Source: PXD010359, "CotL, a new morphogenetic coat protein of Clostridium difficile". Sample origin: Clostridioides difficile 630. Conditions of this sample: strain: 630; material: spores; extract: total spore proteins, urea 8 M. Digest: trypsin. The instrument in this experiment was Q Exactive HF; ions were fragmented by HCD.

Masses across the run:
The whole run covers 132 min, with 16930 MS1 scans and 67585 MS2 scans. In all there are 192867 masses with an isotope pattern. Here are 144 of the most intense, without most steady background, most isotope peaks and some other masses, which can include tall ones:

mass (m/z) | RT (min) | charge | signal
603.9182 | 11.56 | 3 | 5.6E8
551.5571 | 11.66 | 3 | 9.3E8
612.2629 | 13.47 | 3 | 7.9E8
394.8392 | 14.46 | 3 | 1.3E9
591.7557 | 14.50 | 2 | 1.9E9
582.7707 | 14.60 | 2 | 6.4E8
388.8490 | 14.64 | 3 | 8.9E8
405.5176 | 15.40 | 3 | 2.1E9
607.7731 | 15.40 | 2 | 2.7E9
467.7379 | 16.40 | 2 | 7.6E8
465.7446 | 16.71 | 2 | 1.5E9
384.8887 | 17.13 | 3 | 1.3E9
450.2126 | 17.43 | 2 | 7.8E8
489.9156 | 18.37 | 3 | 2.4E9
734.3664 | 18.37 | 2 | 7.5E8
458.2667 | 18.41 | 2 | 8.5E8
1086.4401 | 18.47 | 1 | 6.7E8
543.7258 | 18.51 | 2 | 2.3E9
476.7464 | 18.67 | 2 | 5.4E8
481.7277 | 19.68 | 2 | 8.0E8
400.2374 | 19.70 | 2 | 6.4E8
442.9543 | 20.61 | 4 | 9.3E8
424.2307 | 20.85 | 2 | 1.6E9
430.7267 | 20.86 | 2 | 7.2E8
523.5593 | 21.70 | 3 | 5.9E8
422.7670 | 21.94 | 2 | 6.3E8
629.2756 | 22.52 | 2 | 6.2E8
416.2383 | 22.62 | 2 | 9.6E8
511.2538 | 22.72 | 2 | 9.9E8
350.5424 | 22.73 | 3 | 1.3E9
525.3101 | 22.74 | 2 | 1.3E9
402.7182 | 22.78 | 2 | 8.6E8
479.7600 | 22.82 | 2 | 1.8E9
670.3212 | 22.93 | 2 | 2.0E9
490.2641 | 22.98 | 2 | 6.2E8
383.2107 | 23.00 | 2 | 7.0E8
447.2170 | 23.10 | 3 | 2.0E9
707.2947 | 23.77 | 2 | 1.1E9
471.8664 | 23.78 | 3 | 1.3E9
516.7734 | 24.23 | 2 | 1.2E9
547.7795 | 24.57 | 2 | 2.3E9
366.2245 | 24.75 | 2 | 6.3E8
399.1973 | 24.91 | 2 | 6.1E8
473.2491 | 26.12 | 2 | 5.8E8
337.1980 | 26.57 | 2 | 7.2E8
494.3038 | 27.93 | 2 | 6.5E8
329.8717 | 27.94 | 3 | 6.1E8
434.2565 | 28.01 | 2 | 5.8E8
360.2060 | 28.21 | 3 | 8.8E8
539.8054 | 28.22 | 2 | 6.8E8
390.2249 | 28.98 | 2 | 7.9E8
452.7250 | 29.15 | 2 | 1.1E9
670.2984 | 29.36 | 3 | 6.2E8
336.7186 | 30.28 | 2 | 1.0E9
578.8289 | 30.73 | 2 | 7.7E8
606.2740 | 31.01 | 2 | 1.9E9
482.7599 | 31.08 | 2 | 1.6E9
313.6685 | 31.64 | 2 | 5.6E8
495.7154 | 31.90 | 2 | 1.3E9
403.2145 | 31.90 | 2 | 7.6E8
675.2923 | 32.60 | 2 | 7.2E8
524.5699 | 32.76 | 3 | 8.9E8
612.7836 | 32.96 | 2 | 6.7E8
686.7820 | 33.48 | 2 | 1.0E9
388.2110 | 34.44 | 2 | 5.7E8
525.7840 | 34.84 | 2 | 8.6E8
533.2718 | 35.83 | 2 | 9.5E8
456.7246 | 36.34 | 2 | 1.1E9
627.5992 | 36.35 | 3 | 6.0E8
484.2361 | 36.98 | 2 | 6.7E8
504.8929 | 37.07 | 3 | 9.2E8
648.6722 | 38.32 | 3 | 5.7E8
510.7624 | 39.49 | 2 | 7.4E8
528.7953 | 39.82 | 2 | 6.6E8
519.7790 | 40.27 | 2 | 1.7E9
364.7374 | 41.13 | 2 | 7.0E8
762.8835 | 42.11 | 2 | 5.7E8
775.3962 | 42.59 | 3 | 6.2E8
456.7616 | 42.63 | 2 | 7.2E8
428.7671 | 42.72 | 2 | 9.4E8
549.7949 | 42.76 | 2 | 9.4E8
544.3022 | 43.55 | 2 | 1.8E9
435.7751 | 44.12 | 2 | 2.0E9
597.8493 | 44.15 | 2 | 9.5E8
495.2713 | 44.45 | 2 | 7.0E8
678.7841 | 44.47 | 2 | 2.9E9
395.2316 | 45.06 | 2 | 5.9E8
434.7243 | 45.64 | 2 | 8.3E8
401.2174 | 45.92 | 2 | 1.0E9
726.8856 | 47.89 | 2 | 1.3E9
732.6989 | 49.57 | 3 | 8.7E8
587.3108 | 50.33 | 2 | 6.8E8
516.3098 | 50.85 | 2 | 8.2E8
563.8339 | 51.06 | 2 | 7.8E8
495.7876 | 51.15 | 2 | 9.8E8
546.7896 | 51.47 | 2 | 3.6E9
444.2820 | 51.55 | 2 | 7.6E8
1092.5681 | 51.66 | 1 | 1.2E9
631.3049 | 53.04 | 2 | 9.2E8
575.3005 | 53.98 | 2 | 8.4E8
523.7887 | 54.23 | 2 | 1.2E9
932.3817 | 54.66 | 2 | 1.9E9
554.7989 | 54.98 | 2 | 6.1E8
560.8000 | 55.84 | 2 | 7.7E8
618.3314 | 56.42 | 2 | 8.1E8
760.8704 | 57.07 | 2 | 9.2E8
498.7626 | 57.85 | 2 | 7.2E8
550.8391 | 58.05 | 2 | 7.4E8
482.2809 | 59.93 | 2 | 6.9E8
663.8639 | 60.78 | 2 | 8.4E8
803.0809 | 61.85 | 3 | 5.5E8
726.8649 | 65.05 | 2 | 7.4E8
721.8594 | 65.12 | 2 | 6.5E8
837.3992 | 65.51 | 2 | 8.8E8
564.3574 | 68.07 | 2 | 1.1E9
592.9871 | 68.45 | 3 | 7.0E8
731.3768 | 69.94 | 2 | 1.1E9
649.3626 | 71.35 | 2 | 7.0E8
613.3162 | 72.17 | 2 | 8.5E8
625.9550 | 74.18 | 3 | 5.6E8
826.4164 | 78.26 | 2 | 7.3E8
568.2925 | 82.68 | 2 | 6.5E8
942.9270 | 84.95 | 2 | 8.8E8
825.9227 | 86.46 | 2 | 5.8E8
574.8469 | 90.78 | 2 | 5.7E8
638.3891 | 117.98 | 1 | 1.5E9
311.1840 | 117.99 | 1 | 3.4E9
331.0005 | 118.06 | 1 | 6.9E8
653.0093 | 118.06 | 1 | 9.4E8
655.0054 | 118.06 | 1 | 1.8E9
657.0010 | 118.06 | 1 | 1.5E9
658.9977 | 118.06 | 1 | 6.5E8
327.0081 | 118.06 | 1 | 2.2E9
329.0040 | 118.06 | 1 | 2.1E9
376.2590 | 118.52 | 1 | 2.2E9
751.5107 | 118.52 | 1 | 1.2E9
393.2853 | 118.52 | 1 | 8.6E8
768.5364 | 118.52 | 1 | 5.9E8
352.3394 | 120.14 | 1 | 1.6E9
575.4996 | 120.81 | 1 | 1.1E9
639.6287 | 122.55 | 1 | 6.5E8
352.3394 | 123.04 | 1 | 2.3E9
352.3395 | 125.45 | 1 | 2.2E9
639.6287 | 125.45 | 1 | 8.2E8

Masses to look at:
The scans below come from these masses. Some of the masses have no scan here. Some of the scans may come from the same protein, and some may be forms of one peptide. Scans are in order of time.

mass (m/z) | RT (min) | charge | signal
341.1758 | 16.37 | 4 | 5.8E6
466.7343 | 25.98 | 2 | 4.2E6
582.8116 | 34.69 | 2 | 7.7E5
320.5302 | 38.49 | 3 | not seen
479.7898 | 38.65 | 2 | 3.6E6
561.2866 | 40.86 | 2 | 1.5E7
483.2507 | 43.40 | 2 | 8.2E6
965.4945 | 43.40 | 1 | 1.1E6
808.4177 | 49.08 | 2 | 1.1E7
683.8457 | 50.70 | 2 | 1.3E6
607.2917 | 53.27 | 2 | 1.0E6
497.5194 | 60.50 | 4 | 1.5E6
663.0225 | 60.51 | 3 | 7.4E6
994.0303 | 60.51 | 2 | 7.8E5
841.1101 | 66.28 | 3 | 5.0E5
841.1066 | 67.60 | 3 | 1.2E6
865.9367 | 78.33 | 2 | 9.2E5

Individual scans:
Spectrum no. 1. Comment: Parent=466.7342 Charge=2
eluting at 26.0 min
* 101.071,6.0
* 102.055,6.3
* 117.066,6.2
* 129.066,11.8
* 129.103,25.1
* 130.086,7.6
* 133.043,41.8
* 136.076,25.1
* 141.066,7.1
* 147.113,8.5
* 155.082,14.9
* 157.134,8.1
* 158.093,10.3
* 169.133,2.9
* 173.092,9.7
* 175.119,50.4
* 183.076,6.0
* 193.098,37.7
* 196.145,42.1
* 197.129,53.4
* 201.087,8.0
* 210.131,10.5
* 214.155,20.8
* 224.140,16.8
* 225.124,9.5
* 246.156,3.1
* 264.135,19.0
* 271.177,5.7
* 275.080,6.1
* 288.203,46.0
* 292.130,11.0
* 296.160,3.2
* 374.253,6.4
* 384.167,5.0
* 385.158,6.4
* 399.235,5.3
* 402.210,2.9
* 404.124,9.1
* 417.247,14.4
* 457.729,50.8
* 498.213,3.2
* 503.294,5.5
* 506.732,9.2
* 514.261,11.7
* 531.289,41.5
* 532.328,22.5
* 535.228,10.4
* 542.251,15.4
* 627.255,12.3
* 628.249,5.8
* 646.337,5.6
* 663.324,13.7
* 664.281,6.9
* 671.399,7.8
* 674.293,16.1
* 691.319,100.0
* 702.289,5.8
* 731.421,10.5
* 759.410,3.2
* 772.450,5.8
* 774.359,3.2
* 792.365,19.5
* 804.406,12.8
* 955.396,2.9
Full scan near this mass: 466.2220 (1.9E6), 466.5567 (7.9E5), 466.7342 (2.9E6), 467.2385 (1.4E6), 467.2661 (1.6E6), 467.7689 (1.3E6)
Ranking: {"QLC(cam)NELR": "very strong"}
From: DNA helicase, UvrD/REP type (CD630_13300, Q18BJ7)
Annotation:
* 101.071,6.0 (a1)
* 102.055,6.3 (imm. E)
* 117.066,6.2 (unassigned)
* 129.066,11.8 (unassigned)
* 129.103,25.1 (unassigned)
* 130.086,7.6 (unassigned)
* 133.043,41.8 (imm. C(cam))
* 136.076,25.1 (unassigned)
* 141.066,7.1 (unassigned)
* 147.113,8.5 (unassigned)
* 155.082,14.9 (unassigned)
* 157.134,8.1 (unassigned)
* 158.093,10.3 (y1-NH3)
* 169.133,2.9 (unassigned)
* 173.092,9.7 (unassigned)
* 175.119,50.4 (y1)
* 183.076,6.0 (unassigned)
* 193.098,37.7 (unassigned)
* 196.145,42.1 (unassigned)
* 197.129,53.4 (unassigned)
* 201.087,8.0 (unassigned)
* 210.131,10.5 (unassigned)
* 214.155,20.8 (a2)
* 224.140,16.8 (b2-H2O)
* 225.124,9.5 (b2-NH3)
* 246.156,3.1 (unassigned)
* 264.135,19.0 (unassigned)
* 271.177,5.7 (y2-NH3)
* 275.080,6.1 (internal C(cam)N)
* 288.203,46.0 (y2)
* 292.130,11.0 (unassigned)
* 296.160,3.2 (unassigned)
* 374.253,6.4 (unassigned)
* 384.167,5.0 (b3-H2O)
* 385.158,6.4 (b3-NH3)
* 399.235,5.3 (y3-H2O)
* 402.210,2.9 (unassigned)
* 404.124,9.1 (internal C(cam)NE)
* 417.247,14.4 (y3)
* 457.729,50.8 (precursor-H2O++)
* 498.213,3.2 (b4-H2O)
* 503.294,5.5 (unassigned)
* 506.732,9.2 (unassigned)
* 514.261,11.7 (y4-NH3)
* 531.289,41.5 (y4)
* 532.328,22.5 (unassigned)
* 535.228,10.4 (unassigned)
* 542.251,15.4 (unassigned)
* 627.255,12.3 (b5-H2O)
* 628.249,5.8 (unassigned)
* 646.337,5.6 (unassigned)
* 663.324,13.7 (unassigned)
* 664.281,6.9 (unassigned)
* 671.399,7.8 (unassigned)
* 674.293,16.1 (y5-NH3)
* 691.319,100.0 (y5)
* 702.289,5.8 (unassigned)
* 731.421,10.5 (unassigned)
* 759.410,3.2 (unassigned)
* 772.450,5.8 (unassigned)
* 774.359,3.2 (unassigned)
* 792.365,19.5 (unassigned)
* 804.406,12.8 (y6)
* 955.396,2.9 (unassigned)

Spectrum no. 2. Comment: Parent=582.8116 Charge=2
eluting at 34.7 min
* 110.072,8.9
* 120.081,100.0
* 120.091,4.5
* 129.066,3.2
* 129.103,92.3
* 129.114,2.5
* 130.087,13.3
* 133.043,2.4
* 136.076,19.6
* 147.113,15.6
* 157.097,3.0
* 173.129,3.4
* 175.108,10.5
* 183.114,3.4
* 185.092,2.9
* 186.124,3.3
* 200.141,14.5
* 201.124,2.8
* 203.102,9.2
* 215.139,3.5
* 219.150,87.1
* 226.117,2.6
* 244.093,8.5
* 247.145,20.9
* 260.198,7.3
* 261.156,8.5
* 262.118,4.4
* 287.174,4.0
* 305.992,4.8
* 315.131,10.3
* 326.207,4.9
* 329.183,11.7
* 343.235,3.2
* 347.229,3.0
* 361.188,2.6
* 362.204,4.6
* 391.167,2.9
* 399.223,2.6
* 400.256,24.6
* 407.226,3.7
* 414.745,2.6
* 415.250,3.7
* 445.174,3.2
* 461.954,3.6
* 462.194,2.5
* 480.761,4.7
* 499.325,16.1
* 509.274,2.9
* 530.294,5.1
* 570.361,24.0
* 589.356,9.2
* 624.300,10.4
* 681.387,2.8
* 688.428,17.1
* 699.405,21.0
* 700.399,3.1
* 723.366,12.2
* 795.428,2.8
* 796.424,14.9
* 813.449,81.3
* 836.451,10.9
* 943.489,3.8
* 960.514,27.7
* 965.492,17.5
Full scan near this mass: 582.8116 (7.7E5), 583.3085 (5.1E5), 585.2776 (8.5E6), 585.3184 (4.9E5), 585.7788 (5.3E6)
Ranking: {"AKEIVDFTNK": "strong"}
From: DNA helicase, UvrD/REP type (CD630_13300, Q18BJ7)
Annotation:
* 110.072,8.9 (unassigned)
* 120.081,100.0 (imm. F)
* 120.091,4.5 (unassigned)
* 129.066,3.2 (unassigned)
* 129.103,92.3 (y1-H2O)
* 129.114,2.5 (unassigned)
* 130.087,13.3 (y1-NH3)
* 133.043,2.4 (unassigned)
* 136.076,19.6 (unassigned)
* 147.113,15.6 (y1)
* 157.097,3.0 (unassigned)
* 173.129,3.4 (unassigned)
* 175.108,10.5 (unassigned)
* 183.114,3.4 (b2-NH3)
* 185.092,2.9 (unassigned)
* 186.124,3.3 (unassigned)
* 200.141,14.5 (b2)
* 201.124,2.8 (unassigned)
* 203.102,9.2 (unassigned)
* 215.139,3.5 (unassigned)
* 219.150,87.1 (unassigned)
* 226.117,2.6 (unassigned)
* 244.093,8.5 (unassigned)
* 247.145,20.9 (unassigned)
* 260.198,7.3 (unassigned)
* 261.156,8.5 (y2)
* 262.118,4.4 (unassigned)
* 287.174,4.0 (unassigned)
* 305.992,4.8 (unassigned)
* 315.131,10.3 (unassigned)
* 326.207,4.9 (unassigned)
* 329.183,11.7 (b3)
* 343.235,3.2 (unassigned)
* 347.229,3.0 (unassigned)
* 361.188,2.6 (unassigned)
* 362.204,4.6 (y3)
* 391.167,2.9 (unassigned)
* 399.223,2.6 (unassigned)
* 400.256,24.6 (unassigned)
* 407.226,3.7 (unassigned)
* 414.745,2.6 (unassigned)
* 415.250,3.7 (unassigned)
* 445.174,3.2 (unassigned)
* 461.954,3.6 (unassigned)
* 462.194,2.5 (unassigned)
* 480.761,4.7 (unassigned)
* 499.325,16.1 (unassigned)
* 509.274,2.9 (y4)
* 530.294,5.1 (unassigned)
* 570.361,24.0 (unassigned)
* 589.356,9.2 (unassigned)
* 624.300,10.4 (y5)
* 681.387,2.8 (unassigned)
* 688.428,17.1 (unassigned)
* 699.405,21.0 (unassigned)
* 700.399,3.1 (unassigned)
* 723.366,12.2 (y6)
* 795.428,2.8 (unassigned)
* 796.424,14.9 (unassigned)
* 813.449,81.3 (unassigned)
* 836.451,10.9 (y7)
* 943.489,3.8 (unassigned)
* 960.514,27.7 (unassigned)
* 965.492,17.5 (y8)

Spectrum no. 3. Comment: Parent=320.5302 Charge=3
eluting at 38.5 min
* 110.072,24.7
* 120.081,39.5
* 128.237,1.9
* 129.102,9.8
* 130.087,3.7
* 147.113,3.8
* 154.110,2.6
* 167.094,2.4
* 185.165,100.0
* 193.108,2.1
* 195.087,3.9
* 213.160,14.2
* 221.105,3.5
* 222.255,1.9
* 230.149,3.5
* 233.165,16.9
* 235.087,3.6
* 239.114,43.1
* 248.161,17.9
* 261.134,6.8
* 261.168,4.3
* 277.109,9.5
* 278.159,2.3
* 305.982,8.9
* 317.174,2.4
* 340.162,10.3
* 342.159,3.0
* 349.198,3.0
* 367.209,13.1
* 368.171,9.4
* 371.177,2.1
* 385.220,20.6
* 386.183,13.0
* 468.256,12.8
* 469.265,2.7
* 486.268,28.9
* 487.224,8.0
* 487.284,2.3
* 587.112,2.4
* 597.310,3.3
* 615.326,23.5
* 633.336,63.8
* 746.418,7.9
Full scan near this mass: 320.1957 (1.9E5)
Ranking: {"LVIFTHTK as its M+1 isotope": "very strong"}
From: DNA helicase, UvrD/REP type (CD630_13300, Q18BJ7)
Annotation:
* 110.072,24.7 (imm. H)
* 120.081,39.5 (imm. F)
* 128.237,1.9 (unassigned)
* 129.102,9.8 (y1-H2O)
* 130.087,3.7 (y1-NH3)
* 147.113,3.8 (y1)
* 154.110,2.6 (unassigned)
* 167.094,2.4 (unassigned)
* 185.165,100.0 (a2)
* 193.108,2.1 (unassigned)
* 195.087,3.9 (unassigned)
* 213.160,14.2 (b2)
* 221.105,3.5 (internal TH-H2O)
* 222.255,1.9 (unassigned)
* 230.149,3.5 (y2-H2O)
* 233.165,16.9 (unassigned)
* 235.087,3.6 (unassigned)
* 239.114,43.1 (internal TH)
* 248.161,17.9 (y2)
* 261.134,6.8 (unassigned)
* 261.168,4.3 (unassigned)
* 277.109,9.5 (unassigned)
* 278.159,2.3 (unassigned)
* 305.982,8.9 (unassigned)
* 317.174,2.4 (y5++)
* 340.162,10.3 (internal THT)
* 342.159,3.0 (unassigned)
* 349.198,3.0 (unassigned)
* 367.209,13.1 (y3-H2O)
* 368.171,9.4 (internal FTH-H2O)
* 371.177,2.1 (unassigned)
* 385.220,20.6 (y3)
* 386.183,13.0 (internal FTH)
* 468.256,12.8 (y4-H2O)
* 469.265,2.7 (unassigned)
* 486.268,28.9 (y4)
* 487.224,8.0 (unassigned)
* 487.284,2.3 (unassigned)
* 587.112,2.4 (unassigned)
* 597.310,3.3 (unassigned)
* 615.326,23.5 (y5-H2O)
* 633.336,63.8 (y5)
* 746.418,7.9 (y6)

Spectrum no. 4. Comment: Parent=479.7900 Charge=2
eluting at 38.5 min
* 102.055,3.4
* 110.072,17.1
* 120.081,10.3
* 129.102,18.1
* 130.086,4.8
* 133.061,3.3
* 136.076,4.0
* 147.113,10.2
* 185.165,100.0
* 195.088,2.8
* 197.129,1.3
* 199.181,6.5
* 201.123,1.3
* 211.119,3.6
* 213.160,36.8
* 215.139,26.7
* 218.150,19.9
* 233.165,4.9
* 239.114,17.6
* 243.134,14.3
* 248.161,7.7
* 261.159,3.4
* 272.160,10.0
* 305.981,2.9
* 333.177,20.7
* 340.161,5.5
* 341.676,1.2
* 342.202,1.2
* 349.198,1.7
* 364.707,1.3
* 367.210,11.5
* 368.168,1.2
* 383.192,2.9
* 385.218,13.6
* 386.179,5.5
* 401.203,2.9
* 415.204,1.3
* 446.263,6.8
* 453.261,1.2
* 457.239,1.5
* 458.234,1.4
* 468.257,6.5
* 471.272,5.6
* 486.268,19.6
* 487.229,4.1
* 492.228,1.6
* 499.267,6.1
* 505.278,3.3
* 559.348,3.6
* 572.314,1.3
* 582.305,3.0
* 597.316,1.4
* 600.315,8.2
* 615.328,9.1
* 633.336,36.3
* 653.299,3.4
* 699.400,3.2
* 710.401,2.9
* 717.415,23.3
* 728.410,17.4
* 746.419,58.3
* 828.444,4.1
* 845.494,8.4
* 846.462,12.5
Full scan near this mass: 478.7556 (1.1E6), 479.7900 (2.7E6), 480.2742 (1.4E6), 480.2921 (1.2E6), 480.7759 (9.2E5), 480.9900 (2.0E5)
Ranking: {"LVIFTHTK": "very strong"}
From: DNA helicase, UvrD/REP type (CD630_13300, Q18BJ7)
Annotation:
* 102.055,3.4 (unassigned)
* 110.072,17.1 (imm. H)
* 120.081,10.3 (imm. F)
* 129.102,18.1 (y1-H2O)
* 130.086,4.8 (y1-NH3)
* 133.061,3.3 (unassigned)
* 136.076,4.0 (unassigned)
* 147.113,10.2 (y1)
* 185.165,100.0 (a2)
* 195.088,2.8 (unassigned)
* 197.129,1.3 (unassigned)
* 199.181,6.5 (unassigned)
* 201.123,1.3 (unassigned)
* 211.119,3.6 (internal TH-CO)
* 213.160,36.8 (b2)
* 215.139,26.7 (unassigned)
* 218.150,19.9 (unassigned)
* 233.165,4.9 (internal IF-CO)
* 239.114,17.6 (internal TH)
* 243.134,14.3 (unassigned)
* 248.161,7.7 (y2)
* 261.159,3.4 (internal IF)
* 272.160,10.0 (unassigned)
* 305.981,2.9 (unassigned)
* 333.177,20.7 (unassigned)
* 340.161,5.5 (internal THT)
* 341.676,1.2 (unassigned)
* 342.202,1.2 (unassigned)
* 349.198,1.7 (unassigned)
* 364.707,1.3 (y6-H2O++)
* 367.210,11.5 (y3-H2O)
* 368.168,1.2 (unassigned)
* 383.192,2.9 (unassigned)
* 385.218,13.6 (y3)
* 386.179,5.5 (unassigned)
* 401.203,2.9 (unassigned)
* 415.204,1.3 (unassigned)
* 446.263,6.8 (unassigned)
* 453.261,1.2 (unassigned)
* 457.239,1.5 (unassigned)
* 458.234,1.4 (unassigned)
* 468.257,6.5 (y4-H2O)
* 471.272,5.6 (precursor-NH3++)
* 486.268,19.6 (y4)
* 487.229,4.1 (internal FTHT)
* 492.228,1.6 (unassigned)
* 499.267,6.1 (internal IFTH)
* 505.278,3.3 (unassigned)
* 559.348,3.6 (unassigned)
* 572.314,1.3 (unassigned)
* 582.305,3.0 (unassigned)
* 597.316,1.4 (unassigned)
* 600.315,8.2 (unassigned)
* 615.328,9.1 (y5-H2O)
* 633.336,36.3 (y5)
* 653.299,3.4 (unassigned)
* 699.400,3.2 (unassigned)
* 710.401,2.9 (unassigned)
* 717.415,23.3 (unassigned)
* 728.410,17.4 (y6-H2O)
* 746.419,58.3 (y6)
* 828.444,4.1 (unassigned)
* 845.494,8.4 (y7)
* 846.462,12.5 (unassigned)

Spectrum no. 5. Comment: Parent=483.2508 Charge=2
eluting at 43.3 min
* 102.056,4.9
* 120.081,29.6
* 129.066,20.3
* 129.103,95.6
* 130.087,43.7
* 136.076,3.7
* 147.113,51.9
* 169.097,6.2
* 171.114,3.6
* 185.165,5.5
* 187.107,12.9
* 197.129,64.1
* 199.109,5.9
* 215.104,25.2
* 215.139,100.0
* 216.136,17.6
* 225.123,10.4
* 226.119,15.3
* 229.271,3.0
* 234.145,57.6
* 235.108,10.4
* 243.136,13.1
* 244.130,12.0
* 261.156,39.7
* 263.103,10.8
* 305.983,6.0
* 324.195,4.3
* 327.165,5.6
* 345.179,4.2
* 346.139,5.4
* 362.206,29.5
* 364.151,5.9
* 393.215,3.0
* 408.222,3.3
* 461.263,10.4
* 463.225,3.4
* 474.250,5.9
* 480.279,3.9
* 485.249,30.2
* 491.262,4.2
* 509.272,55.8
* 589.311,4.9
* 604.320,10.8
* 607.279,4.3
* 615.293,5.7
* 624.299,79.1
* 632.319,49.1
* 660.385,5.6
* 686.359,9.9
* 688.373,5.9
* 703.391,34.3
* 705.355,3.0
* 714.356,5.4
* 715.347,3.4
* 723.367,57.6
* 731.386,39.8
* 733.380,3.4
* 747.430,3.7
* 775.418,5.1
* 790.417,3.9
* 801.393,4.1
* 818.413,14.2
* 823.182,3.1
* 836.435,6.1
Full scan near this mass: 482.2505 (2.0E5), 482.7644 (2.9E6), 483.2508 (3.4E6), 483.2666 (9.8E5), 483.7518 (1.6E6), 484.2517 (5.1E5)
Against scan 2, the neutral mass is about 199.12 Da lighter. The peaks in common include that scan's y1, y2, y3, y4, y5 and y6.
Ranking: {"EIVDFTNK": "very strong"}
From: DNA helicase, UvrD/REP type (CD630_13300, Q18BJ7)
Annotation:
* 102.056,4.9 (a1)
* 120.081,29.6 (imm. F)
* 129.066,20.3 (unassigned)
* 129.103,95.6 (y1-H2O)
* 130.087,43.7 (y1-NH3)
* 136.076,3.7 (unassigned)
* 147.113,51.9 (y1)
* 169.097,6.2 (unassigned)
* 171.114,3.6 (unassigned)
* 185.165,5.5 (unassigned)
* 187.107,12.9 (internal VD-CO)
* 197.129,64.1 (unassigned)
* 199.109,5.9 (unassigned)
* 215.104,25.2 (internal VD)
* 215.139,100.0 (a2)
* 216.136,17.6 (unassigned)
* 225.123,10.4 (b2-H2O)
* 226.119,15.3 (unassigned)
* 229.271,3.0 (unassigned)
* 234.145,57.6 (unassigned)
* 235.108,10.4 (internal DF-CO)
* 243.136,13.1 (b2)
* 244.130,12.0 (y2-NH3)
* 261.156,39.7 (y2)
* 263.103,10.8 (internal DF)
* 305.983,6.0 (unassigned)
* 324.195,4.3 (b3-H2O)
* 327.165,5.6 (unassigned)
* 345.179,4.2 (y3-NH3)
* 346.139,5.4 (internal DFT-H2O)
* 362.206,29.5 (y3)
* 364.151,5.9 (internal DFT)
* 393.215,3.0 (unassigned)
* 408.222,3.3 (unassigned)
* 461.263,10.4 (unassigned)
* 463.225,3.4 (unassigned)
* 474.250,5.9 (precursor-H2O++)
* 480.279,3.9 (unassigned)
* 485.249,30.2 (unassigned)
* 491.262,4.2 (y4-H2O)
* 509.272,55.8 (y4)
* 589.311,4.9 (unassigned)
* 604.320,10.8 (unassigned)
* 607.279,4.3 (y5-NH3)
* 615.293,5.7 (unassigned)
* 624.299,79.1 (y5)
* 632.319,49.1 (unassigned)
* 660.385,5.6 (unassigned)
* 686.359,9.9 (unassigned)
* 688.373,5.9 (unassigned)
* 703.391,34.3 (unassigned)
* 705.355,3.0 (unassigned)
* 714.356,5.4 (unassigned)
* 715.347,3.4 (unassigned)
* 723.367,57.6 (y6)
* 731.386,39.8 (unassigned)
* 733.380,3.4 (unassigned)
* 747.430,3.7 (unassigned)
* 775.418,5.1 (unassigned)
* 790.417,3.9 (unassigned)
* 801.393,4.1 (unassigned)
* 818.413,14.2 (unassigned)
* 823.182,3.1 (unassigned)
* 836.435,6.1 (unassigned)

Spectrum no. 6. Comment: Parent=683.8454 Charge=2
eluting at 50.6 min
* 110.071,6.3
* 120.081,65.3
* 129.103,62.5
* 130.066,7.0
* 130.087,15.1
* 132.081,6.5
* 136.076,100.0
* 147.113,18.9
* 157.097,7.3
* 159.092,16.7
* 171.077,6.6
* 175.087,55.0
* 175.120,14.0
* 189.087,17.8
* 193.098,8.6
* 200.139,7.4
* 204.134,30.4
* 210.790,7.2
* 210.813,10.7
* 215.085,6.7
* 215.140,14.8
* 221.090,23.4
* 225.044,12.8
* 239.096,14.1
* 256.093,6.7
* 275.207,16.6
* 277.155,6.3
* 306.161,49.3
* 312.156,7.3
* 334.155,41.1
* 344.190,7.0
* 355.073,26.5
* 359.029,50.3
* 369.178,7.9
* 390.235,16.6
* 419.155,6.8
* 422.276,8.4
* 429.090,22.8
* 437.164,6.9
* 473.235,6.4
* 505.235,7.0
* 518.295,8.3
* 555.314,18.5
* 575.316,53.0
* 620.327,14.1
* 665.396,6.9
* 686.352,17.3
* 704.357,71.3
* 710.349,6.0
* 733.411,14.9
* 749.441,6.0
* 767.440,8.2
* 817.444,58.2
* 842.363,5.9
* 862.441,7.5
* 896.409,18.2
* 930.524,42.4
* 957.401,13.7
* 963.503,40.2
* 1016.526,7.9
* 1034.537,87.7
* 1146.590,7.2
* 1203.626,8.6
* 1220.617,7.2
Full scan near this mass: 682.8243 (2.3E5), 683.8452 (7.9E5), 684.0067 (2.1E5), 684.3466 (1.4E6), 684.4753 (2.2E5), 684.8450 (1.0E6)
Ranking: {"YGN(deam)TLIEGGSGIGK": "very strong"}
From: DNA helicase, UvrD/REP type (CD630_13300, Q18BJ7)
Annotation:
* 110.071,6.3 (unassigned)
* 120.081,65.3 (unassigned)
* 129.103,62.5 (y1-H2O)
* 130.066,7.0 (unassigned)
* 130.087,15.1 (y1-NH3)
* 132.081,6.5 (unassigned)
* 136.076,100.0 (imm. Y)
* 147.113,18.9 (y1)
* 157.097,7.3 (unassigned)
* 159.092,16.7 (unassigned)
* 171.077,6.6 (unassigned)
* 175.087,55.0 (unassigned)
* 175.120,14.0 (unassigned)
* 189.087,17.8 (unassigned)
* 193.098,8.6 (a2)
* 200.139,7.4 (unassigned)
* 204.134,30.4 (y2)
* 210.790,7.2 (unassigned)
* 210.813,10.7 (unassigned)
* 215.085,6.7 (unassigned)
* 215.140,14.8 (unassigned)
* 221.090,23.4 (b2)
* 225.044,12.8 (unassigned)
* 239.096,14.1 (unassigned)
* 256.093,6.7 (unassigned)
* 275.207,16.6 (unassigned)
* 277.155,6.3 (unassigned)
* 306.161,49.3 (unassigned)
* 312.156,7.3 (unassigned)
* 334.155,41.1 (unassigned)
* 344.190,7.0 (unassigned)
* 355.073,26.5 (unassigned)
* 359.029,50.3 (unassigned)
* 369.178,7.9 (unassigned)
* 390.235,16.6 (unassigned)
* 419.155,6.8 (b4-H2O)
* 422.276,8.4 (unassigned)
* 429.090,22.8 (unassigned)
* 437.164,6.9 (b4)
* 473.235,6.4 (unassigned)
* 505.235,7.0 (unassigned)
* 518.295,8.3 (y6)
* 555.314,18.5 (unassigned)
* 575.316,53.0 (y7)
* 620.327,14.1 (unassigned)
* 665.396,6.9 (unassigned)
* 686.352,17.3 (y8-H2O)
* 704.357,71.3 (y8)
* 710.349,6.0 (unassigned)
* 733.411,14.9 (unassigned)
* 749.441,6.0 (unassigned)
* 767.440,8.2 (unassigned)
* 817.444,58.2 (y9)
* 842.363,5.9 (unassigned)
* 862.441,7.5 (unassigned)
* 896.409,18.2 (unassigned)
* 930.524,42.4 (y10)
* 957.401,13.7 (unassigned)
* 963.503,40.2 (unassigned)
* 1016.526,7.9 (unassigned)
* 1034.537,87.7 (unassigned)
* 1146.590,7.2 (y12)
* 1203.626,8.6 (y13)
* 1220.617,7.2 (unassigned)

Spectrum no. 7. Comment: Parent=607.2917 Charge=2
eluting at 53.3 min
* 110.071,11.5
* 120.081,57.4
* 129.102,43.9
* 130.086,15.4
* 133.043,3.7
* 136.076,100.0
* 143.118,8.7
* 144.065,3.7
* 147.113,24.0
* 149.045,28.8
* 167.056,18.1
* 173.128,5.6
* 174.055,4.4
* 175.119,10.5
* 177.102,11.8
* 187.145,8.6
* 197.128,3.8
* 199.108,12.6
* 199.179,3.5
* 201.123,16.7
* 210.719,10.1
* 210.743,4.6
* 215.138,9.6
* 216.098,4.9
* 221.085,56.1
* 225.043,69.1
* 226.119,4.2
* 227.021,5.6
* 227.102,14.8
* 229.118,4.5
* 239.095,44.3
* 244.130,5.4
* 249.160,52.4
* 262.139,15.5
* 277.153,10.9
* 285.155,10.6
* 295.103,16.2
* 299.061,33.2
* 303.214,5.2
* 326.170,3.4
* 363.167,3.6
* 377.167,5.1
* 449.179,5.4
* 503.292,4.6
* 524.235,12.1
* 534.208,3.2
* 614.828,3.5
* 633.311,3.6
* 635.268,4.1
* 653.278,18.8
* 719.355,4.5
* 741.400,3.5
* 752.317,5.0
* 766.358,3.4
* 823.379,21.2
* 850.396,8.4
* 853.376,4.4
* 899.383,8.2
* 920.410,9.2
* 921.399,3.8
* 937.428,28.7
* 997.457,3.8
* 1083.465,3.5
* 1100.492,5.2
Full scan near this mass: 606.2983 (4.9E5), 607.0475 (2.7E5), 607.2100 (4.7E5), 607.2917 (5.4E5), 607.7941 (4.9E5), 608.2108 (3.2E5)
Ranking: {"LYNGIEFDDK": "very strong"}
From: DNA helicase, UvrD/REP type (CD630_13300, Q18BJ7)
Annotation:
* 110.071,11.5 (unassigned)
* 120.081,57.4 (imm. F)
* 129.102,43.9 (y1-H2O)
* 130.086,15.4 (y1-NH3)
* 133.043,3.7 (unassigned)
* 136.076,100.0 (imm. Y)
* 143.118,8.7 (unassigned)
* 144.065,3.7 (unassigned)
* 147.113,24.0 (y1)
* 149.045,28.8 (unassigned)
* 167.056,18.1 (unassigned)
* 173.128,5.6 (unassigned)
* 174.055,4.4 (unassigned)
* 175.119,10.5 (unassigned)
* 177.102,11.8 (unassigned)
* 187.145,8.6 (unassigned)
* 197.128,3.8 (unassigned)
* 199.108,12.6 (unassigned)
* 199.179,3.5 (unassigned)
* 201.123,16.7 (unassigned)
* 210.719,10.1 (unassigned)
* 210.743,4.6 (unassigned)
* 215.138,9.6 (unassigned)
* 216.098,4.9 (unassigned)
* 221.085,56.1 (unassigned)
* 225.043,69.1 (unassigned)
* 226.119,4.2 (unassigned)
* 227.021,5.6 (unassigned)
* 227.102,14.8 (unassigned)
* 229.118,4.5 (unassigned)
* 239.095,44.3 (unassigned)
* 244.130,5.4 (y2-H2O)
* 249.160,52.4 (a2)
* 262.139,15.5 (y2)
* 277.153,10.9 (b2)
* 285.155,10.6 (internal NGI)
* 295.103,16.2 (unassigned)
* 299.061,33.2 (unassigned)
* 303.214,5.2 (unassigned)
* 326.170,3.4 (unassigned)
* 363.167,3.6 (unassigned)
* 377.167,5.1 (y3)
* 449.179,5.4 (unassigned)
* 503.292,4.6 (unassigned)
* 524.235,12.1 (y4)
* 534.208,3.2 (unassigned)
* 614.828,3.5 (unassigned)
* 633.311,3.6 (unassigned)
* 635.268,4.1 (y5-H2O)
* 653.278,18.8 (y5)
* 719.355,4.5 (unassigned)
* 741.400,3.5 (unassigned)
* 752.317,5.0 (unassigned)
* 766.358,3.4 (y6)
* 823.379,21.2 (y7)
* 850.396,8.4 (unassigned)
* 853.376,4.4 (unassigned)
* 899.383,8.2 (unassigned)
* 920.410,9.2 (y8-NH3)
* 921.399,3.8 (unassigned)
* 937.428,28.7 (y8)
* 997.457,3.8 (unassigned)
* 1083.465,3.5 (y9-NH3)
* 1100.492,5.2 (y9)

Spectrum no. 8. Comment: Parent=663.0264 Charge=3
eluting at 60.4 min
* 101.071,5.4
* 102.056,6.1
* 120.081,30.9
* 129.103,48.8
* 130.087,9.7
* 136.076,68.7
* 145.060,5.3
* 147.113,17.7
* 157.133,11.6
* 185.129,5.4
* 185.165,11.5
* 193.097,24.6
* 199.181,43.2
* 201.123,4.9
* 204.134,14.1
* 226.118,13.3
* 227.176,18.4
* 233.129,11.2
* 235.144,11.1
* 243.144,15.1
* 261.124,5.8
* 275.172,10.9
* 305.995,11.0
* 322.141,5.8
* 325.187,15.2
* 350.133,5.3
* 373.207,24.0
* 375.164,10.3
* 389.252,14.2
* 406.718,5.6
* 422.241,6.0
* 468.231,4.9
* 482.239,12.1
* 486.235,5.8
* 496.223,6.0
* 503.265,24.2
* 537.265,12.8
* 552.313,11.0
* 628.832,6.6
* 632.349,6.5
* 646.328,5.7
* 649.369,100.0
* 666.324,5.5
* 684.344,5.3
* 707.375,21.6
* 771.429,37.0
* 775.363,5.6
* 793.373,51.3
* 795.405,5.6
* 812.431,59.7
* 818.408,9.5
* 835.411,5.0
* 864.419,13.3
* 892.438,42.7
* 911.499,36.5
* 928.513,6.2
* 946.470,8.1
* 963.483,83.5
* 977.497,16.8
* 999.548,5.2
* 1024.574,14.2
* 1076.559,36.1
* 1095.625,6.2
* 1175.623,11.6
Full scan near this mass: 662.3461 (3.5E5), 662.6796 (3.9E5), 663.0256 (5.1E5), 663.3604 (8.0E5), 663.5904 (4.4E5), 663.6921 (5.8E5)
Ranking: {"KGLDYSEVAIVYPYNKK": "strong"}
From: DNA helicase, UvrD/REP type (CD630_13300, Q18BJ7)
Annotation:
* 101.071,5.4 (unassigned)
* 102.056,6.1 (imm. E)
* 120.081,30.9 (unassigned)
* 129.103,48.8 (y1-H2O)
* 130.087,9.7 (y1-NH3)
* 136.076,68.7 (imm. Y)
* 145.060,5.3 (unassigned)
* 147.113,17.7 (y1)
* 157.133,11.6 (internal AI-CO)
* 185.129,5.4 (internal AI)
* 185.165,11.5 (unassigned)
* 193.097,24.6 (unassigned)
* 199.181,43.2 (unassigned)
* 201.123,4.9 (unassigned)
* 204.134,14.1 (unassigned)
* 226.118,13.3 (unassigned)
* 227.176,18.4 (unassigned)
* 233.129,11.2 (internal YP-CO)
* 235.144,11.1 (unassigned)
* 243.144,15.1 (internal NK)
* 261.124,5.8 (internal YP)
* 275.172,10.9 (unassigned)
* 305.995,11.0 (unassigned)
* 322.141,5.8 (unassigned)
* 325.187,15.2 (y5++)
* 350.133,5.3 (unassigned)
* 373.207,24.0 (unassigned)
* 375.164,10.3 (internal PYN)
* 389.252,14.2 (y3)
* 406.718,5.6 (y6++)
* 422.241,6.0 (unassigned)
* 468.231,4.9 (unassigned)
* 482.239,12.1 (b9++)
* 486.235,5.8 (unassigned)
* 496.223,6.0 (unassigned)
* 503.265,24.2 (unassigned)
* 537.265,12.8 (unassigned)
* 552.313,11.0 (y4)
* 628.832,6.6 (unassigned)
* 632.349,6.5 (y5-NH3)
* 646.328,5.7 (b6-H2O)
* 649.369,100.0 (y5)
* 666.324,5.5 (unassigned)
* 684.344,5.3 (unassigned)
* 707.375,21.6 (unassigned)
* 771.429,37.0 (unassigned)
* 775.363,5.6 (b7-H2O)
* 793.373,51.3 (b7)
* 795.405,5.6 (y6-NH3)
* 812.431,59.7 (y6)
* 818.408,9.5 (unassigned)
* 835.411,5.0 (unassigned)
* 864.419,13.3 (unassigned)
* 892.438,42.7 (b8)
* 911.499,36.5 (y7)
* 928.513,6.2 (unassigned)
* 946.470,8.1 (unassigned)
* 963.483,83.5 (b9)
* 977.497,16.8 (unassigned)
* 999.548,5.2 (unassigned)
* 1024.574,14.2 (y8)
* 1076.559,36.1 (b10)
* 1095.625,6.2 (y9)
* 1175.623,11.6 (b11)

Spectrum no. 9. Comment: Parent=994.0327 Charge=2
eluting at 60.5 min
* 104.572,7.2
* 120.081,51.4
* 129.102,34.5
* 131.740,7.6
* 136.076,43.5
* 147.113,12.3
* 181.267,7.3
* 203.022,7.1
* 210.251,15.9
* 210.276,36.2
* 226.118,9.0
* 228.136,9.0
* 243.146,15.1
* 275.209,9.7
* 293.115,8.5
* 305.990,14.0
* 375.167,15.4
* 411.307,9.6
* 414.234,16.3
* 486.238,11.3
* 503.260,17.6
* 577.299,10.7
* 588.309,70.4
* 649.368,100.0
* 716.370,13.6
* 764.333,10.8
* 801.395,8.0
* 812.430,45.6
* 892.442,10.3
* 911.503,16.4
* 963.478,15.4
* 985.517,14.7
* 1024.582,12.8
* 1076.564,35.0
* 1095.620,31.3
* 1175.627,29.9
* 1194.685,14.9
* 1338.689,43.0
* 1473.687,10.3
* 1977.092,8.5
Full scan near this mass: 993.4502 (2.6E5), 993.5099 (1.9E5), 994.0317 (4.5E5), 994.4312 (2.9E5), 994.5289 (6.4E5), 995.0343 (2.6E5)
Same neutral mass as scan 8, in a different charge state and at about the same time. Shared peaks include scan 8's b10, b11, y1, y5, y6, y7, y8 and y9.
Ranking: {"KGLDYSEVAIVYPYNKK": "very strong"}
From: DNA helicase, UvrD/REP type (CD630_13300, Q18BJ7)
Annotation:
* 104.572,7.2 (unassigned)
* 120.081,51.4 (unassigned)
* 129.102,34.5 (y1-H2O)
* 131.740,7.6 (unassigned)
* 136.076,43.5 (imm. Y)
* 147.113,12.3 (y1)
* 181.267,7.3 (unassigned)
* 203.022,7.1 (unassigned)
* 210.251,15.9 (unassigned)
* 210.276,36.2 (unassigned)
* 226.118,9.0 (unassigned)
* 228.136,9.0 (unassigned)
* 243.146,15.1 (internal NK)
* 275.209,9.7 (y2)
* 293.115,8.5 (unassigned)
* 305.990,14.0 (unassigned)
* 375.167,15.4 (internal PYN)
* 411.307,9.6 (unassigned)
* 414.234,16.3 (b4)
* 486.238,11.3 (unassigned)
* 503.260,17.6 (internal PYNK)
* 577.299,10.7 (b5)
* 588.309,70.4 (unassigned)
* 649.368,100.0 (y5)
* 716.370,13.6 (unassigned)
* 764.333,10.8 (unassigned)
* 801.395,8.0 (unassigned)
* 812.430,45.6 (y6)
* 892.442,10.3 (b8)
* 911.503,16.4 (y7)
* 963.478,15.4 (b9)
* 985.517,14.7 (precursor-NH3++)
* 1024.582,12.8 (y8)
* 1076.564,35.0 (b10)
* 1095.620,31.3 (y9)
* 1175.627,29.9 (b11)
* 1194.685,14.9 (y10)
* 1338.689,43.0 (b12)
* 1473.687,10.3 (unassigned)
* 1977.092,8.5 (unassigned)

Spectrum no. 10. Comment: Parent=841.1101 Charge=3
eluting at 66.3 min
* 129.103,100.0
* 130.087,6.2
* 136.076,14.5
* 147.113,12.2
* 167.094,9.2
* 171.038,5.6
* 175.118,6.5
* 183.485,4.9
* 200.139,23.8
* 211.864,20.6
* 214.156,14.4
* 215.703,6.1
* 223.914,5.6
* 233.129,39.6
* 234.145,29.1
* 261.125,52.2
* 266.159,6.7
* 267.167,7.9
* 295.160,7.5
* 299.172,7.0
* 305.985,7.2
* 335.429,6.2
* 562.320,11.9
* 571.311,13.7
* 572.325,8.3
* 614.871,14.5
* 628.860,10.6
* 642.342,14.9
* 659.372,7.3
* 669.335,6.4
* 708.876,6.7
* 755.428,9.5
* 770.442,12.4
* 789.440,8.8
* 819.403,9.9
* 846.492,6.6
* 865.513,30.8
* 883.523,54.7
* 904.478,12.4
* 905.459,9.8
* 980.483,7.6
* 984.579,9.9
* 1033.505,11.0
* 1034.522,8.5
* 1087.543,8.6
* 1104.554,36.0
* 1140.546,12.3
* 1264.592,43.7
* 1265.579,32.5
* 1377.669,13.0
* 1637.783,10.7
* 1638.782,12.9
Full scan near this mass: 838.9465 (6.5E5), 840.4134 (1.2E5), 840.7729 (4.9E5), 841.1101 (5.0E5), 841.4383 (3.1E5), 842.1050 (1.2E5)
Ranking: {"KALEEAKIPYIC(cam)AEDNLTNISK as its M+1 isotope": "very strong"}
From: DNA helicase, UvrD/REP type (CD630_13300, Q18BJ7)
Annotation:
* 129.103,100.0 (y1-H2O)
* 130.087,6.2 (y1-NH3)
* 136.076,14.5 (imm. Y)
* 147.113,12.2 (y1)
* 167.094,9.2 (unassigned)
* 171.038,5.6 (unassigned)
* 175.118,6.5 (unassigned)
* 183.485,4.9 (unassigned)
* 200.139,23.8 (b2)
* 211.864,20.6 (unassigned)
* 214.156,14.4 (unassigned)
* 215.703,6.1 (unassigned)
* 223.914,5.6 (unassigned)
* 233.129,39.6 (internal PY-CO)
* 234.145,29.1 (y2)
* 261.125,52.2 (internal PY)
* 266.159,6.7 (unassigned)
* 267.167,7.9 (unassigned)
* 295.160,7.5 (unassigned)
* 299.172,7.0 (unassigned)
* 305.985,7.2 (unassigned)
* 335.429,6.2 (unassigned)
* 562.320,11.9 (y5)
* 571.311,13.7 (b5)
* 572.325,8.3 (b10++)
* 614.871,14.5 (unassigned)
* 628.860,10.6 (b11++)
* 642.342,14.9 (b6)
* 659.372,7.3 (unassigned)
* 669.335,6.4 (unassigned)
* 708.876,6.7 (b12++)
* 755.428,9.5 (unassigned)
* 770.442,12.4 (b7)
* 789.440,8.8 (y7)
* 819.403,9.9 (y14++)
* 846.492,6.6 (unassigned)
* 865.513,30.8 (b8-H2O)
* 883.523,54.7 (b8)
* 904.478,12.4 (y8)
* 905.459,9.8 (unassigned)
* 980.483,7.6 (unassigned)
* 984.579,9.9 (unassigned)
* 1033.505,11.0 (y9)
* 1034.522,8.5 (unassigned)
* 1087.543,8.6 (b19++)
* 1104.554,36.0 (y10)
* 1140.546,12.3 (unassigned)
* 1264.592,43.7 (y11)
* 1265.579,32.5 (unassigned)
* 1377.669,13.0 (y12)
* 1637.783,10.7 (y14)
* 1638.782,12.9 (y14 M+1)

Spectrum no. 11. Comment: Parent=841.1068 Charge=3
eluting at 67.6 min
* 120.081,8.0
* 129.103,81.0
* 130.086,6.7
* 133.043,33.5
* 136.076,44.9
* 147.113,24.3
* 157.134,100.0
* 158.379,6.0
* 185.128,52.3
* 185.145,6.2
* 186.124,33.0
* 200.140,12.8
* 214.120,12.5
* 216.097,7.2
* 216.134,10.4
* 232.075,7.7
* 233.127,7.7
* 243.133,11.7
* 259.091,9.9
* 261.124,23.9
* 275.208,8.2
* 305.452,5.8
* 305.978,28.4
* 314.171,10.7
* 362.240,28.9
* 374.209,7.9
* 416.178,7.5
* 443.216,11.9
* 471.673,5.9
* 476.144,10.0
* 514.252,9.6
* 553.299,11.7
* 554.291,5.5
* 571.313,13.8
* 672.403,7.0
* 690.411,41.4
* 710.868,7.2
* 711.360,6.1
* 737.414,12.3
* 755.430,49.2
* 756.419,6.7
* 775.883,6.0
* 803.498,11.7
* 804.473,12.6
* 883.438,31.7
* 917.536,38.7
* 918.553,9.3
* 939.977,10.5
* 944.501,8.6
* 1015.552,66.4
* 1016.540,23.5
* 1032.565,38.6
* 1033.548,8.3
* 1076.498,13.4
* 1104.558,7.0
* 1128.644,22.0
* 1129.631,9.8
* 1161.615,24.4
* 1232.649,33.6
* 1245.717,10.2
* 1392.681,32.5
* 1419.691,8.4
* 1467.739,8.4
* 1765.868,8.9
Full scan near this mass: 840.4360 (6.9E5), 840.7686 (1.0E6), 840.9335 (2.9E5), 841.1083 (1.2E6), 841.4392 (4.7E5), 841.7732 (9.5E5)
Ranking: {"ALEEAKIPYIC(cam)AEDNLTNISKK as its M+1 isotope": "very strong"}
From: DNA helicase, UvrD/REP type (CD630_13300, Q18BJ7)
Annotation:
* 120.081,8.0 (unassigned)
* 129.103,81.0 (y1-H2O)
* 130.086,6.7 (y1-NH3)
* 133.043,33.5 (imm. C(cam))
* 136.076,44.9 (imm. Y)
* 147.113,24.3 (y1)
* 157.134,100.0 (a2)
* 158.379,6.0 (unassigned)
* 185.128,52.3 (b2)
* 185.145,6.2 (unassigned)
* 186.124,33.0 (unassigned)
* 200.140,12.8 (internal AK)
* 214.120,12.5 (unassigned)
* 216.097,7.2 (internal TN)
* 216.134,10.4 (internal SK)
* 232.075,7.7 (internal C(cam)A)
* 233.127,7.7 (internal PY-CO)
* 243.133,11.7 (internal LE)
* 259.091,9.9 (internal EE)
* 261.124,23.9 (internal PY)
* 275.208,8.2 (y2)
* 305.452,5.8 (unassigned)
* 305.978,28.4 (unassigned)
* 314.171,10.7 (b3)
* 362.240,28.9 (y3)
* 374.209,7.9 (internal IPY)
* 416.178,7.5 (unassigned)
* 443.216,11.9 (b4)
* 471.673,5.9 (unassigned)
* 476.144,10.0 (internal C(cam)AED)
* 514.252,9.6 (b5)
* 553.299,11.7 (unassigned)
* 554.291,5.5 (unassigned)
* 571.313,13.8 (unassigned)
* 672.403,7.0 (y6-H2O)
* 690.411,41.4 (y6)
* 710.868,7.2 (unassigned)
* 711.360,6.1 (unassigned)
* 737.414,12.3 (b7-H2O)
* 755.430,49.2 (b7)
* 756.419,6.7 (unassigned)
* 775.883,6.0 (unassigned)
* 803.498,11.7 (y7)
* 804.473,12.6 (unassigned)
* 883.438,31.7 (y15++)
* 917.536,38.7 (y8)
* 918.553,9.3 (unassigned)
* 939.977,10.5 (y16++)
* 944.501,8.6 (unassigned)
* 1015.552,66.4 (b9)
* 1016.540,23.5 (unassigned)
* 1032.565,38.6 (y9)
* 1033.548,8.3 (unassigned)
* 1076.498,13.4 (unassigned)
* 1104.558,7.0 (unassigned)
* 1128.644,22.0 (b10)
* 1129.631,9.8 (unassigned)
* 1161.615,24.4 (y10)
* 1232.649,33.6 (y11)
* 1245.717,10.2 (unassigned)
* 1392.681,32.5 (y12)
* 1419.691,8.4 (unassigned)
* 1467.739,8.4 (unassigned)
* 1765.868,8.9 (y15)

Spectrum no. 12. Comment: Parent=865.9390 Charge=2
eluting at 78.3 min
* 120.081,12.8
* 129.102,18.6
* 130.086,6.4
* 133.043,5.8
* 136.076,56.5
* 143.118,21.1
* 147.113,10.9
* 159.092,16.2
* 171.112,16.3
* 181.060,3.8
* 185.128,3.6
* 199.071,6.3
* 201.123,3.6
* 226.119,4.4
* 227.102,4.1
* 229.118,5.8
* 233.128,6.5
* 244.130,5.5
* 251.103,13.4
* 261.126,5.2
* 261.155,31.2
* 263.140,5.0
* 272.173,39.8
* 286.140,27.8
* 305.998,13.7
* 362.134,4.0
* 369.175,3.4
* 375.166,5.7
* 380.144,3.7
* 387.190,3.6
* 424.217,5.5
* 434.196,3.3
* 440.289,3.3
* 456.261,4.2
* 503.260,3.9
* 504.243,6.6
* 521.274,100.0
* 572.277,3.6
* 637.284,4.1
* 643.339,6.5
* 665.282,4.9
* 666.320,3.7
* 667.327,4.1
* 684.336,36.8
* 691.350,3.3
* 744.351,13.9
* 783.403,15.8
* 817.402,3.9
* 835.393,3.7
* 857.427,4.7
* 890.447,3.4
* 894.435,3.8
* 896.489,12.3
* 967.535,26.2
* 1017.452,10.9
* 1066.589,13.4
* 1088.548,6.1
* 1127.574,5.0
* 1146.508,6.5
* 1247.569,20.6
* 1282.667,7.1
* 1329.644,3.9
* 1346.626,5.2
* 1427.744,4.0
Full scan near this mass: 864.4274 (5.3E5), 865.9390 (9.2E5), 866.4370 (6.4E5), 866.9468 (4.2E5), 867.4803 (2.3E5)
Ranking: {"GLDYSEVAIVYPYNK": "very strong"}
From: DNA helicase, UvrD/REP type (CD630_13300, Q18BJ7)
Annotation:
* 120.081,12.8 (unassigned)
* 129.102,18.6 (y1-H2O)
* 130.086,6.4 (y1-NH3)
* 133.043,5.8 (unassigned)
* 136.076,56.5 (imm. Y)
* 143.118,21.1 (a2)
* 147.113,10.9 (y1)
* 159.092,16.2 (unassigned)
* 171.112,16.3 (b2)
* 181.060,3.8 (unassigned)
* 185.128,3.6 (internal AI)
* 199.071,6.3 (unassigned)
* 201.123,3.6 (internal LD-CO)
* 226.119,4.4 (unassigned)
* 227.102,4.1 (unassigned)
* 229.118,5.8 (internal LD)
* 233.128,6.5 (internal YP-CO)
* 244.130,5.5 (y2-NH3)
* 251.103,13.4 (internal YS)
* 261.126,5.2 (internal YP)
* 261.155,31.2 (y2)
* 263.140,5.0 (internal VY)
* 272.173,39.8 (unassigned)
* 286.140,27.8 (b3)
* 305.998,13.7 (unassigned)
* 362.134,4.0 (internal YSE-H2O)
* 369.175,3.4 (unassigned)
* 375.166,5.7 (internal PYN)
* 380.144,3.7 (internal YSE)
* 387.190,3.6 (internal SEVA)
* 424.217,5.5 (y3)
* 434.196,3.3 (unassigned)
* 440.289,3.3 (unassigned)
* 456.261,4.2 (unassigned)
* 503.260,3.9 (y4-H2O)
* 504.243,6.6 (y4-NH3)
* 521.274,100.0 (y4)
* 572.277,3.6 (unassigned)
* 637.284,4.1 (a6)
* 643.339,6.5 (unassigned)
* 665.282,4.9 (b6)
* 666.320,3.7 (unassigned)
* 667.327,4.1 (unassigned)
* 684.336,36.8 (y5)
* 691.350,3.3 (unassigned)
* 744.351,13.9 (unassigned)
* 783.403,15.8 (y6)
* 817.402,3.9 (unassigned)
* 835.393,3.7 (b8)
* 857.427,4.7 (precursor-NH3++)
* 890.447,3.4 (unassigned)
* 894.435,3.8 (unassigned)
* 896.489,12.3 (y7)
* 967.535,26.2 (y8)
* 1017.452,10.9 (unassigned)
* 1066.589,13.4 (y9)
* 1088.548,6.1 (unassigned)
* 1127.574,5.0 (unassigned)
* 1146.508,6.5 (unassigned)
* 1247.569,20.6 (unassigned)
* 1282.667,7.1 (y11)
* 1329.644,3.9 (unassigned)
* 1346.626,5.2 (unassigned)
* 1427.744,4.0 (y12-H2O)

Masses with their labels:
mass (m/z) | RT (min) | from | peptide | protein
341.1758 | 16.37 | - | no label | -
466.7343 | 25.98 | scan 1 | QLC(cam)NELR | DNA helicase, UvrD/REP type (Q18BJ7)
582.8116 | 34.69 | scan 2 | AKEIVDFTNK | DNA helicase, UvrD/REP type (Q18BJ7)
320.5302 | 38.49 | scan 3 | LVIFTHTK as its M+1 isotope | DNA helicase, UvrD/REP type (Q18BJ7)
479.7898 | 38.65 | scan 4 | LVIFTHTK | DNA helicase, UvrD/REP type (Q18BJ7)
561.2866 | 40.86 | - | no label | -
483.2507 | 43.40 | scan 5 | EIVDFTNK | DNA helicase, UvrD/REP type (Q18BJ7)
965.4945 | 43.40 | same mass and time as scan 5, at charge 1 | EIVDFTNK | DNA helicase, UvrD/REP type (Q18BJ7)
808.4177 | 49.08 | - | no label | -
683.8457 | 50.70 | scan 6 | YGN(deam)TLIEGGSGIGK | DNA helicase, UvrD/REP type (Q18BJ7)
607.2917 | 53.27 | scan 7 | LYNGIEFDDK | DNA helicase, UvrD/REP type (Q18BJ7)
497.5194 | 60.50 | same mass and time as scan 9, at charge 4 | KGLDYSEVAIVYPYNKK | DNA helicase, UvrD/REP type (Q18BJ7)
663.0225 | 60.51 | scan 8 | KGLDYSEVAIVYPYNKK | DNA helicase, UvrD/REP type (Q18BJ7)
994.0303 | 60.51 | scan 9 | KGLDYSEVAIVYPYNKK | DNA helicase, UvrD/REP type (Q18BJ7)
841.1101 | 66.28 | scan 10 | KALEEAKIPYIC(cam)AEDNLTNISK as its M+1 isotope | DNA helicase, UvrD/REP type (Q18BJ7)
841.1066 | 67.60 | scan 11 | ALEEAKIPYIC(cam)AEDNLTNISKK as its M+1 isotope | DNA helicase, UvrD/REP type (Q18BJ7)
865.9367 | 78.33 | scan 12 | GLDYSEVAIVYPYNK | DNA helicase, UvrD/REP type (Q18BJ7)

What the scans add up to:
- Scans 1, 2, 3, 4, 5, 6, 7, 8, 9, 10, 11 and 12: 10 peptides of DNA helicase, UvrD/REP type (CD630_13300, Q18BJ7). These scans cover residues 206-219, 239-253, 366-375, 385-394, 454-470 and 486-508 of its 593 residues.